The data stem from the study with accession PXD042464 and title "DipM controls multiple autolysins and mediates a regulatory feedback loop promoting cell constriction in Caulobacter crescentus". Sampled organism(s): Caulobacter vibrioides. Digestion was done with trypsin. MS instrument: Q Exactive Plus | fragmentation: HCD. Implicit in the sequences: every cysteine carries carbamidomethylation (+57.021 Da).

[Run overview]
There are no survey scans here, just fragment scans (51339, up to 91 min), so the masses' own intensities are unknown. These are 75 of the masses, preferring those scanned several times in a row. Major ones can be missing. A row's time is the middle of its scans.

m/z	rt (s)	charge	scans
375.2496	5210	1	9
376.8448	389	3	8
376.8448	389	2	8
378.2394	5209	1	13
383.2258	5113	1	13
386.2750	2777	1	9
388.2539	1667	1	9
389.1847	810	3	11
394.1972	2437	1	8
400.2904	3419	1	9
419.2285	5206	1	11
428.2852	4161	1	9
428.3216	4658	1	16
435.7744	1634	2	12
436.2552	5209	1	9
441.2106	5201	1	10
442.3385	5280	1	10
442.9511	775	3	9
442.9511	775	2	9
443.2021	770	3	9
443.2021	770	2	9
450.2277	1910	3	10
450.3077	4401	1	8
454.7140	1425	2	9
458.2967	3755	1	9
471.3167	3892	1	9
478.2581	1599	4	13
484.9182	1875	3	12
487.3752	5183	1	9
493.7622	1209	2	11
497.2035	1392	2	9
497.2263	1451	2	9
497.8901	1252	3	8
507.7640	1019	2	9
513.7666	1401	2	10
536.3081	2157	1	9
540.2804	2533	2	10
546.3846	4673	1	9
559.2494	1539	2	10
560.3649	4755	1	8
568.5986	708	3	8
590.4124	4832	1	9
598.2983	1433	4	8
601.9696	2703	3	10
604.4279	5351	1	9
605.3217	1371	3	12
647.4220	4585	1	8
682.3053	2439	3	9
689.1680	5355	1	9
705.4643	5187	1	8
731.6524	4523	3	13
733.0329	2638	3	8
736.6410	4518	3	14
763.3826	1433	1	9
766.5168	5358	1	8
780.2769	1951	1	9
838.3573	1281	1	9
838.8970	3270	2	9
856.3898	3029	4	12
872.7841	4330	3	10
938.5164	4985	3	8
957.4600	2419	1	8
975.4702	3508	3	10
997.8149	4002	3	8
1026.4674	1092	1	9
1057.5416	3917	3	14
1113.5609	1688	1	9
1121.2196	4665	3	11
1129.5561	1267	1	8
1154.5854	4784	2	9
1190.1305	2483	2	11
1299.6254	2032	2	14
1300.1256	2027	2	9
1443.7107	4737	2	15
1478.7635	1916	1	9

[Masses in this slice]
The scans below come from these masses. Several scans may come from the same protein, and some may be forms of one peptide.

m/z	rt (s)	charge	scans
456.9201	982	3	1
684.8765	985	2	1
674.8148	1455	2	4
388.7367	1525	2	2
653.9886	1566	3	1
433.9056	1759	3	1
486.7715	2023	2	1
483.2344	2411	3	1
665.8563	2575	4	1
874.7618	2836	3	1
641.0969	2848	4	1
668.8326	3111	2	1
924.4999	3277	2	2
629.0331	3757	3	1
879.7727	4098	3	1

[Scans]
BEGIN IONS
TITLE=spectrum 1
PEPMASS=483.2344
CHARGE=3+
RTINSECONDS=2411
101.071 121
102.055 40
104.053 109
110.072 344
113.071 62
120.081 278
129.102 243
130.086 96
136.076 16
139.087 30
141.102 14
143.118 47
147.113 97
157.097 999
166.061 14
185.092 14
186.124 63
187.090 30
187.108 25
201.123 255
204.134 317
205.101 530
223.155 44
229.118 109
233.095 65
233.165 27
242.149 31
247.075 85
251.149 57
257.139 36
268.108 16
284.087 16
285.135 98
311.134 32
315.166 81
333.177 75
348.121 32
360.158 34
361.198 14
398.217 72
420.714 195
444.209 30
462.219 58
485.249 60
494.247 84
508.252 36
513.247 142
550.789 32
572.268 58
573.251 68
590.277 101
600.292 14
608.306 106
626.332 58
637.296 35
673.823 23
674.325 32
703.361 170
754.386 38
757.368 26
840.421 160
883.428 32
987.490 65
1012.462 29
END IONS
Assigned peaks: 147.113 = y1 +K, 204.134 = y2 +G, 333.177 = y3 +E, 462.219 = y4 +E, 590.277 = y5 +Q, 703.361 = y6 +I, 840.421 = y7 +H, 420.714 = y7 2+, 987.490 = y8 +F, 494.247 = y8 2+, 550.789 = y9 2+ +L, 608.306 = y10 2+ +D, 673.823 = y11 2+ +M, 233.095 = b2 +TM, 348.121 = b3 +D, 129.102 = y1-H2O, 130.086 = y1-NH3, 186.124 = y2-H2O, 187.108 = y2-NH3, 315.166 = y3-H2O, 444.209 = y4-H2O, 572.268 = y5-H2O, 573.251 = y5-NH3, 205.101 = a2, 201.123 = internal DL-CO, 223.155 = internal HI-CO, 229.118 = internal DL, 242.149 = internal IQ, 247.075 = internal MD, 251.149 = internal HI, 257.139 = internal FH-CO, 285.135 = internal FH, 360.158 = internal MDL, 398.217 = internal LFH, 508.252 = internal HIQE, 513.247 = internal DLFH, 101.071 = Q immonium, 102.055 = E immonium, 104.053 = M immonium, 110.072 = H immonium, 120.081 = F immonium, 674.325 = y11 2+ 13C
Best hit: TMDLFHIQEEGK
Match probability: 0.99
Other candidates: nothing close

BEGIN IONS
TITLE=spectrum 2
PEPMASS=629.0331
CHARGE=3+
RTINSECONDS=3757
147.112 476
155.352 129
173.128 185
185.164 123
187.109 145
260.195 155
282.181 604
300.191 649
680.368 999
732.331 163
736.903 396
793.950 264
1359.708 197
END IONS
Assigned peaks: 147.112 = y1 +K, 260.195 = y2 +L, 1359.708 = y12, 680.368 = y12 2+, 736.903 = y13 2+ +I, 300.191 = b3 +LSV, 282.181 = b3-H2O, 173.128 = a2, 187.109 = internal SV, 732.331 = internal PTFRDD
Best hit: LSVLIPTFRDDPSALLK
Match probability: 0.90
Other candidates: nothing close

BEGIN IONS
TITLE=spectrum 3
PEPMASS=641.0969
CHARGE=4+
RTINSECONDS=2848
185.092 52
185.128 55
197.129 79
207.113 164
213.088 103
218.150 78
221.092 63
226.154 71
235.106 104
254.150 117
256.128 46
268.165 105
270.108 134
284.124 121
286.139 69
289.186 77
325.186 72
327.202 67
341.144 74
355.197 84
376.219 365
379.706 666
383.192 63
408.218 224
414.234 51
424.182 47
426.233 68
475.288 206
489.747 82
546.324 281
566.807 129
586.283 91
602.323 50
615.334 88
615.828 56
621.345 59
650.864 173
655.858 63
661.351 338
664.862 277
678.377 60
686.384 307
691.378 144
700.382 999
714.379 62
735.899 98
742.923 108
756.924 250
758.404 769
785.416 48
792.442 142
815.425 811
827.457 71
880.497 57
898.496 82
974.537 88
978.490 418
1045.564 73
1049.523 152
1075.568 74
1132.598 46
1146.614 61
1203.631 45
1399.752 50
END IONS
Assigned peaks: 218.150 = y2 +AK, 289.186 = y3 +A, 376.219 = y4 +S, 475.288 = y5 +V, 546.324 = y6 +A, 661.351 = y7 +D, 758.404 = y8 +P, 379.706 = y8 2+, 815.425 = y9 +G, 408.218 = y9 2+, 978.490 = y10 +Y, 489.747 = y10 2+, 1049.523 = y11 +A, 286.139 = b3 +LGD, 414.234 = b4 +K, 586.283 = b6 +GD, 714.379 = b7 +K, 827.457 = b8 +L, 974.537 = b9 +F, 1075.568 = b10 +T, 1132.598 = b11 +G, 566.807 = b11 2+, 615.334 = b12 2+ +P, 664.862 = b13 2+ +V, 1399.752 = b14 +A, 700.382 = b14 2+, 756.924 = b15 2+ +I, 792.442 = b16 2+ +A, 785.416 = y17-H2O 2+, 655.858 = b13-H2O 2+, 691.378 = b14-H2O 2+, 686.384 = a7, 185.092 = internal PD-CO, 185.128 = internal AI, 197.129 = internal PV, 207.113 = internal AY-CO, 213.088 = internal PD, 221.092 = internal YG, 235.106 = internal AY, 254.150 = internal GPV, 256.128 = internal TGP, 268.165 = internal PVA, 270.108 = internal GPD, 284.124 = internal PDA, 325.186 = internal GPVA, 341.144 = internal GPDA, 355.197 = internal TGPV, 383.192 = internal PDAV
Best hit: LGDKGDKLFTGPVAIAYGPDAVSAAK
Match probability: 0.99
Other candidates: nothing close

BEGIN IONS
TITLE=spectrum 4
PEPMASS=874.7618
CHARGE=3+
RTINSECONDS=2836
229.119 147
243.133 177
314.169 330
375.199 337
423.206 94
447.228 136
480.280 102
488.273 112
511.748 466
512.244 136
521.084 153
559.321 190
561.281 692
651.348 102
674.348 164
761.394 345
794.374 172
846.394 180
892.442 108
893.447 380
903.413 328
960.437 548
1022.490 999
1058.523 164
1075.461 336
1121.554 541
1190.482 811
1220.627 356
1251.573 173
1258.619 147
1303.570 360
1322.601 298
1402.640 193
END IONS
Assigned peaks: 375.199 = y3 +AER, 559.321 = y5 +AL, 674.348 = y6 +D, 846.394 = y8 +GD, 903.413 = y9 +G, 960.437 = y10 +G, 1075.461 = y11 +D, 1190.482 = y12 +D, 1303.570 = y13 +L, 1402.640 = y14 +V, 794.374 = b8, 893.447 = b9 +V, 447.228 = b9 2+, 1022.490 = b10 +E, 511.748 = b10 2+, 1121.554 = b11 +V, 561.281 = b11 2+, 1220.627 = b12 +V, 651.348 = b13-H2O 2+, 229.119 = internal LD, 314.169 = internal LAE
Best hit: ALDHTNAAVEVVVLDDGGGDDALAER
Match probability: 0.99
Other candidates: nothing close

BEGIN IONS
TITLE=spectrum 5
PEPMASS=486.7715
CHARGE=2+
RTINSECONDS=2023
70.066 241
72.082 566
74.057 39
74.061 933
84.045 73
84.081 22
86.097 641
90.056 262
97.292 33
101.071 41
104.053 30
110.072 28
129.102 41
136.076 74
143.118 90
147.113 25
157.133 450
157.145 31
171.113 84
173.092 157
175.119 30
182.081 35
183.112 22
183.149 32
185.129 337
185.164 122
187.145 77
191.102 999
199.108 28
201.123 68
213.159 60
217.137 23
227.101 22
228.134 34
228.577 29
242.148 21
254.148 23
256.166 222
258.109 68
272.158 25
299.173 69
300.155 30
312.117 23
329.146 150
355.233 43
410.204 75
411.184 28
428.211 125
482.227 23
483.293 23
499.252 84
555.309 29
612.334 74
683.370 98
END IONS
Assigned peaks: 90.056 = y1 +A, 191.102 = y2 +T, 185.129 = b2 +AL, 256.166 = b3 +A, 355.233 = b4 +V, 483.293 = b5 +Q, 612.334 = b6 +E, 683.370 = b7 +A, 173.092 = y2-H2O, 272.158 = y3-H2O, 157.133 = a2, 143.118 = internal AV-CO, 171.113 = internal AV, 183.112 = internal VT-H2O, 201.123 = internal VT, 228.134 = internal VQ, 258.109 = internal QE, 299.173 = internal AVQ, 300.155 = internal EAV, 329.146 = internal QEA, 428.211 = internal AVQE, 72.082 = V immonium, 74.061 = T immonium, 84.045 = E-H2O immonium, 86.097 = L/I immonium, 101.071 = Q immonium
Best hit: ALAVQEAVTA
Match probability: 0.99
Other candidates: nothing close

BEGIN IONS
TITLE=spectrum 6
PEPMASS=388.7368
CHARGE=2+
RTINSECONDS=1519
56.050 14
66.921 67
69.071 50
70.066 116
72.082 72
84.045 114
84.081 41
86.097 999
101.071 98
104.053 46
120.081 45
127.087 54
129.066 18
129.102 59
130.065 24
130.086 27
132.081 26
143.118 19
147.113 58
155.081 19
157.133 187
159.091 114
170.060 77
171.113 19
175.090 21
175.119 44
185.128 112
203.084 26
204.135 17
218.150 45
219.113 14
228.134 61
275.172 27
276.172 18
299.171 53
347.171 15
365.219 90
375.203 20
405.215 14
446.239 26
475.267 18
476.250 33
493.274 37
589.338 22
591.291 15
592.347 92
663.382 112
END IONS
Assigned peaks: 147.113 = y1 +K, 218.150 = y2 +A, 365.219 = y3 +F, 493.274 = y4 +Q, 592.347 = y5 +V, 663.382 = y6 +A, 185.128 = b2 +IA, 129.102 = y1-H2O, 130.086 = y1-NH3, 475.267 = y4-H2O, 476.250 = y4-NH3, 157.133 = a2, 143.118 = internal AV-CO, 171.113 = internal AV, 219.113 = internal FA, 228.134 = internal VQ, 299.171 = internal AVQ, 347.171 = internal QFA, 375.203 = internal VQF, 446.239 = internal AVQF, 72.082 = V immonium, 84.045 = Q-NH3 immonium, 84.081 = K-NH3 immonium, 86.097 = L/I immonium, 101.071 = Q immonium, 120.081 = F immonium
Best hit: IAVQFAK
Match probability: 0.99
Other candidates: nothing close

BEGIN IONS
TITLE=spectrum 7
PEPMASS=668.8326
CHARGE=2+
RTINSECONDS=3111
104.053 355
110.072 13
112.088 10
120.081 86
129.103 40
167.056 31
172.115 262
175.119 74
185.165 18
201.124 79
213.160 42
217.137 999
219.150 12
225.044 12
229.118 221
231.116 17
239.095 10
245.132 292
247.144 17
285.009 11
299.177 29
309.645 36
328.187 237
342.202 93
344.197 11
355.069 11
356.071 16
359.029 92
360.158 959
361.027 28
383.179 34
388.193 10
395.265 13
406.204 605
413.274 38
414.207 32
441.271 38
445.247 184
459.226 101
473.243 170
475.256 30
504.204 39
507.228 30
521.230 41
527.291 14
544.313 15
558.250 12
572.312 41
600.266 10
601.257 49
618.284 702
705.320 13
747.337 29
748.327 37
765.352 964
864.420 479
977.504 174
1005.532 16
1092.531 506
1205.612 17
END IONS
Assigned peaks: 175.119 = y1 +R, 406.204 = y4 +GSS, 521.230 = y5 +D, 618.284 = y6 +P, 309.645 = y6 2+, 765.352 = y7 +F, 383.179 = y7 2+, 864.420 = y8 +V, 977.504 = y9 +L, 1092.531 = y10 +D, 1205.612 = y11 +I, 245.132 = b2 +MI, 360.158 = b3 +D, 473.243 = b4 +L, 572.312 = b5 +V, 388.193 = y4-H2O, 504.204 = y5-NH3, 601.257 = y6-NH3, 747.337 = y7-H2O, 748.327 = y7-NH3, 217.137 = a2, 445.247 = a4, 544.313 = a5, 185.165 = internal LV-CO, 201.124 = internal ID-CO, 213.160 = internal LV, 219.150 = internal VF-CO, 229.118 = internal ID, 247.144 = internal VF, 328.187 = internal DLV, 342.202 = internal IDL, 344.197 = internal VFP, 441.271 = internal IDLV, 459.226 = internal VFPD, 475.256 = internal DLVF, 104.053 = M immonium, 112.088 = R-NH3 immonium, 120.081 = F immonium
Best hit: MIDLVFPDGSSR
Match probability: 0.99
Other candidates: nothing close

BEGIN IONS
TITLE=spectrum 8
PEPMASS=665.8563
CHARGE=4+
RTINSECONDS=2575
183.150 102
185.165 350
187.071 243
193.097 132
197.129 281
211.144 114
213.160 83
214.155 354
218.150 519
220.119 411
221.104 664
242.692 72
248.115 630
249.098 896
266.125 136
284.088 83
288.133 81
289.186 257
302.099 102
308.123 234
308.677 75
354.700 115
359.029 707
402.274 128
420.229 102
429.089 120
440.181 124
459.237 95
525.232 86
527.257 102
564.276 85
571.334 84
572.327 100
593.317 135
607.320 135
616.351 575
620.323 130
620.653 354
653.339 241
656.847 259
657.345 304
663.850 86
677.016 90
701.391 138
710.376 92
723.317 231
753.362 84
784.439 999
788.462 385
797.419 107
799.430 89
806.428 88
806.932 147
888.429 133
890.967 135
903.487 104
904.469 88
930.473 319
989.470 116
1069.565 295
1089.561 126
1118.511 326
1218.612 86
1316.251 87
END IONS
Assigned peaks: 218.150 = y2 +AK, 289.186 = y3 +A, 420.229 = y4 +M, 616.351 = y6 +PV, 308.677 = y6 2+, 784.439 = y8 +PA, 1069.565 = y11 +GLD, 266.125 = b2 +QH, 248.115 = b2-H2O, 249.098 = b2-NH3, 459.237 = b4-NH3, 571.334 = b5-H2O, 572.327 = b5-NH3, 354.700 = b6-H2O 2+, 930.473 = b17-NH3 2+
Best hit: QHPILHIDNTATHLGLDPAPVMAAK
Match probability: 0.90
Other candidates: nothing close

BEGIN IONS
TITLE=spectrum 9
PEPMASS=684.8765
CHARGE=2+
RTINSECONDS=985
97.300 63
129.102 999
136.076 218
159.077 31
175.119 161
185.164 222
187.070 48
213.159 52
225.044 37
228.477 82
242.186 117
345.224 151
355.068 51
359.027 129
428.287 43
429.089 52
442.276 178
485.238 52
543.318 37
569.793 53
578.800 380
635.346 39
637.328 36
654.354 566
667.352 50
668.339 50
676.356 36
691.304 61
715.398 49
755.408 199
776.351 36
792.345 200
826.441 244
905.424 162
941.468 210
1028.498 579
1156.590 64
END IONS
Assigned peaks: 175.119 = y1 +R, 345.224 = y3 +VA, 654.354 = y6 +PPD, 755.408 = y7 +T, 826.441 = y8 +A, 941.468 = y9 +D, 1028.498 = y10 +S, 1156.590 = y11 +K, 578.800 = y11 2+, 635.346 = y12 2+ +L, 213.159 = b2 +VL, 428.287 = b4 +KS, 543.318 = b5 +D, 715.398 = b7 +AT, 637.328 = y6-NH3, 569.793 = y11-H2O 2+, 185.164 = a2, 159.077 = internal DA-CO, 187.070 = internal DA, 242.186 = internal LK
Best hit: VLKSDATPPDVAR
Match probability: 0.99
Other candidates: nothing close

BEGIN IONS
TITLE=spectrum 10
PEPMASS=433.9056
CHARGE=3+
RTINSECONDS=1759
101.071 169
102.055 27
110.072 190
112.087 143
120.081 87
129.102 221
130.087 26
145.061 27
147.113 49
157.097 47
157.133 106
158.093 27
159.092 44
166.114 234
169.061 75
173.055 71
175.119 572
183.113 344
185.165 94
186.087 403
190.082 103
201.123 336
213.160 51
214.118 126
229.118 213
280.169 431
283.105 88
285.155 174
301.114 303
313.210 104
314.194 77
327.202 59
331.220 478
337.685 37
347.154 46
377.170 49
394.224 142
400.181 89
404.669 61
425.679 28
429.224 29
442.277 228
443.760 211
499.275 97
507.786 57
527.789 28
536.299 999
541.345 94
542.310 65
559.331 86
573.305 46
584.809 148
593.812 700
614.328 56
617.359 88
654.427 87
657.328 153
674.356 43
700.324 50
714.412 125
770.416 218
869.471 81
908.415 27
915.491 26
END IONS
Assigned peaks: 175.119 = y1 +R, 331.220 = y2 +R, 166.114 = y2 2+, 559.331 = y4 +LD, 280.169 = y4 2+, 674.356 = y5 +D, 337.685 = y5 2+, 394.224 = y6 2+ +L, 443.760 = y7 2+ +V, 507.786 = y8 2+ +Q, 536.299 = y9 2+ +G, 593.812 = y10 2+ +D, 229.118 = b2 +LD, 158.093 = y1-NH3, 313.210 = y2-H2O, 314.194 = y2-NH3, 429.224 = y3-NH3, 542.310 = y4-NH3, 657.328 = y5-NH3, 770.416 = y6-NH3, 499.275 = y8-NH3 2+, 527.789 = y9-NH3 2+, 584.809 = y10-H2O 2+, 201.123 = a2, 145.061 = internal DG-CO, 173.055 = internal DG, 185.165 = internal VL-CO, 186.087 = internal GQ, 213.160 = internal VL, 285.155 = internal GQV, 301.114 = internal DGQ, 400.181 = internal DGQV, 101.071 = Q immonium, 112.087 = R-NH3 immonium
Best hit: LDGQVLDLDRR
Match probability: 0.99
Other candidates: nothing close
Further peaks fit a co-eluting peptide: GGVLVPVAR [z=2] - 214.118 = b3, 327.202 = b4, 442.277 = y4, 541.345 = y5, 654.427 = y6

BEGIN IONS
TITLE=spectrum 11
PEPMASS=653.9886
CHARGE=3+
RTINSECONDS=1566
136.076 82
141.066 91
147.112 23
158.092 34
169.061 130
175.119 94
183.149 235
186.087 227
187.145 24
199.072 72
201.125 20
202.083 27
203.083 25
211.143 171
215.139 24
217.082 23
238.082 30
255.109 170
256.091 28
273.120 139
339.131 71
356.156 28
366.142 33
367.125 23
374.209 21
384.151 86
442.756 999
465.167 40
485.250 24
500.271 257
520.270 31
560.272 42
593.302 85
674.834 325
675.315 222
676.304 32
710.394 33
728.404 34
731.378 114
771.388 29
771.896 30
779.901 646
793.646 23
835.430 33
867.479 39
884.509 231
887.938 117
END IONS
Assigned peaks: 175.119 = y1 +R, 884.509 = y8, 442.756 = y8 2+, 500.271 = y9 2+ +D, 593.302 = y11 2+ +AD, 674.834 = y12 2+ +Y, 731.378 = y13 2+ +L, 779.901 = y14 2+ +P, 887.938 = y16 2+ +SE, 186.087 = b2 +AN, 273.120 = b3 +S, 867.479 = y8-NH3, 771.388 = y14-NH3 2+, 169.061 = b2-NH3, 255.109 = b3-H2O, 256.091 = b3-NH3, 384.151 = b4-H2O, 158.092 = a2, 183.149 = internal PL-CO, 187.145 = internal TL-CO, 199.072 = internal SE-H2O, 202.083 = internal NS, 211.143 = internal PL, 215.139 = internal TL, 217.082 = internal SE, 374.209 = internal PLY, 560.272 = internal PLYAD, 136.076 = Y immonium, 771.896 = y14-NH3 2+ 13C
Best hit: ANSEPLYADDPTLAGNRR
Match probability: 0.99
Other candidates: nothing close

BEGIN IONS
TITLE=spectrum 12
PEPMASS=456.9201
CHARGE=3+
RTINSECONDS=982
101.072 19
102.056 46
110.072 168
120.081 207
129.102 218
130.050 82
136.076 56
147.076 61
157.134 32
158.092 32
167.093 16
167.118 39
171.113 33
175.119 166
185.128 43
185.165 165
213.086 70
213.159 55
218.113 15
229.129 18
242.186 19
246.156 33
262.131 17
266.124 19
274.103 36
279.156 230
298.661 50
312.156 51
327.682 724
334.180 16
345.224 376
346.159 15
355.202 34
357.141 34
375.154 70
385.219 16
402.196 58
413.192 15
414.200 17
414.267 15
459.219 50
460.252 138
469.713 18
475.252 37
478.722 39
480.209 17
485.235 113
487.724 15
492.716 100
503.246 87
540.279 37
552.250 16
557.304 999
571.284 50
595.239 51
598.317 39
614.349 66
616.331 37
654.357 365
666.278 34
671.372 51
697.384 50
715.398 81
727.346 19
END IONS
The same neutral mass as scan 9, at another charge and at about the same time. Recurring here: that scan's b2, b7, y1, y3 and y6.
Assigned peaks: 175.119 = y1 +R, 246.156 = y2 +A, 345.224 = y3 +V, 460.252 = y4 +D, 557.304 = y5 +P, 279.156 = y5 2+, 654.357 = y6 +P, 327.682 = y6 2+, 213.159 = b2 +VL, 614.349 = b6, 715.398 = b7 +T, 158.092 = y1-NH3, 229.129 = y2-NH3, 540.279 = y5-NH3, 697.384 = b7-H2O, 185.165 = a2, 171.113 = internal VA, 213.086 = internal PD, 242.186 = internal LK, 274.103 = internal SDA, 312.156 = internal PDV, 375.154 = internal SDAT, 402.196 = internal KSDA
Best hit: VLKSDATPPDVAR
Match probability: 0.99
Other candidates: nothing close

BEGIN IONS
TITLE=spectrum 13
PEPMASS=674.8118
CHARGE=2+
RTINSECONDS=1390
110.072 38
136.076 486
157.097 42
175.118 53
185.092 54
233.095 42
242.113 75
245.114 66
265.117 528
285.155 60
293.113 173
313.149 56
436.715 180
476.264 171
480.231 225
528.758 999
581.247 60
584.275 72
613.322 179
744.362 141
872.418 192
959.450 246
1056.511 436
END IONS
Assigned peaks: 175.118 = y1 +R, 476.264 = y4 +GIM, 613.322 = y5 +H, 744.362 = y6 +M, 872.418 = y8 +GA, 436.715 = y8 2+, 959.450 = y9 +S, 480.231 = y9 2+, 1056.511 = y10 +P, 528.758 = y10 2+, 293.113 = b2 +YE, 584.275 = y11-H2O 2+, 265.117 = a2, 157.097 = internal PS-CO, 185.092 = internal PS, 242.113 = internal PSG, 313.149 = internal PSGA, 581.247 = internal PSGAMH, 110.072 = H immonium, 136.076 = Y immonium
Best hit: YEPSGAMHGIMR
Match probability: 0.99
Other candidates: nothing close

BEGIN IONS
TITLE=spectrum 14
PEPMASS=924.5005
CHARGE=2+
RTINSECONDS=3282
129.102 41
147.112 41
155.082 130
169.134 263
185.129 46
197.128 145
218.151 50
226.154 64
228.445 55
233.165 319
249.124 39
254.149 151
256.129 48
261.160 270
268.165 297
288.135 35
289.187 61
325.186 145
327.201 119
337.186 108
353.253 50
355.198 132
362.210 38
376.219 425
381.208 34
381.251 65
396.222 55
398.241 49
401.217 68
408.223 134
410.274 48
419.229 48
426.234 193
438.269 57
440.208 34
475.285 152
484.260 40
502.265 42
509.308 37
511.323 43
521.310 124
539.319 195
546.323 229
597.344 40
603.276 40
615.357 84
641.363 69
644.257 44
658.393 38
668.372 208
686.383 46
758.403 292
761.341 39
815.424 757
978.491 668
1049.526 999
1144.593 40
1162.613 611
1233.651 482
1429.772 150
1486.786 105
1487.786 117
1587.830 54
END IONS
Compared with scan 3, the neutral mass is about 713.37 Da lighter. The peaks in common include that scan's y4, y5, y6, y8, y9, y9 2+, y10 and y11. Moved by the same mass: scan 3's b9 to 261.160 (b2 here), b11 to 419.229 (b4 here), b14 to 686.383 (b7 here).
Assigned peaks: 147.112 = y1 +K, 218.151 = y2 +A, 289.187 = y3 +A, 376.219 = y4 +S, 475.285 = y5 +V, 546.323 = y6 +A, 758.403 = y8 +PD, 815.424 = y9 +G, 408.223 = y9 2+, 978.491 = y10 +Y, 1049.526 = y11 +A, 1162.613 = y12 +I, 1233.651 = y13 +A, 1429.772 = y15 +PV, 1486.786 = y16 +G, 1587.830 = y17 +T, 261.160 = b2 +LF, 362.210 = b3 +T, 419.229 = b4 +G, 615.357 = b6 +PV, 686.383 = b7 +A, 129.102 = y1-H2O, 1144.593 = y12-H2O, 401.217 = b4-H2O, 597.344 = b6-H2O, 668.372 = b7-H2O, 233.165 = a2, 658.393 = a7, 155.082 = internal GP, 169.134 = internal PV-CO, 185.129 = internal AI, 197.128 = internal PV, 249.124 = internal FT, 254.149 = internal GPV, 256.129 = internal TGP, 268.165 = internal PVA, 325.186 = internal GPVA, 355.198 = internal TGPV, 381.251 = internal PVAI, 1487.786 = y16 13C
Best hit: LFTGPVAIAYGPDAVSAAK
Match probability: 0.99
Other candidates: nothing close

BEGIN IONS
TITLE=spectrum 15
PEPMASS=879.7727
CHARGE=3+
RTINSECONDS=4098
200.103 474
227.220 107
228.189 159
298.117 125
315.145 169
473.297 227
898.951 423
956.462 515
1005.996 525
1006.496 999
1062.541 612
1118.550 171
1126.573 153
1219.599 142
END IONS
Assigned peaks: none
Best hit: unidentified

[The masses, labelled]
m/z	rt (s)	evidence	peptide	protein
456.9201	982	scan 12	VLKSDATPPDVAR	thrS
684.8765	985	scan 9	VLKSDATPPDVAR	thrS
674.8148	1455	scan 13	YEPSGAMHGIMR	thrS
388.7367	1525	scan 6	IAVQFAK	rplJ
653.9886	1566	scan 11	ANSEPLYADDPTLAGNRR	Chemotaxis motB protein (A0A0H3C8L1)
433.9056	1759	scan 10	LDGQVLDLDRR	thrS
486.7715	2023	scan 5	ALAVQEAVTA	thrS
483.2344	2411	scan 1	TMDLFHIQEEGK	thrS
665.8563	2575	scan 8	QHPILHIDNTATHLGLDPAPVMAAK	hfsG
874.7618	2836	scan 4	ALDHTNAAVEVVVLDDGGGDDALAER	hfsG
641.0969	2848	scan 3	LGDKGDKLFTGPVAIAYGPDAVSAAK	rplJ
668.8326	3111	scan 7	MIDLVFPDGSSR	thrS
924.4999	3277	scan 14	LFTGPVAIAYGPDAVSAAK	rplJ
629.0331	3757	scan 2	LSVLIPTFRDDPSALLK	hfsG
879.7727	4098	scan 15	no label	-

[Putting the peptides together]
- Scans 1, 5, 7, 9, 10, 12 and 13: 6 peptides of Threonine--tRNA ligase (thrS, B8GZS7). These scans cover residues 1-12, 40-50, 255-266, 370-381 and 633-655 of its 655 residues.
- Scans 2, 4 and 8: 3 peptides of Glycosyltransferase hfsG (hfsG, A0A0H3C998). These scans cover residues 22-64 and 211-235 of its 309 residues.
- Scans 3, 6 and 14: 3 peptides of Large ribosomal subunit protein uL10 (rplJ, B8GZW1). These scans cover residues 66-98 of its 172 residues.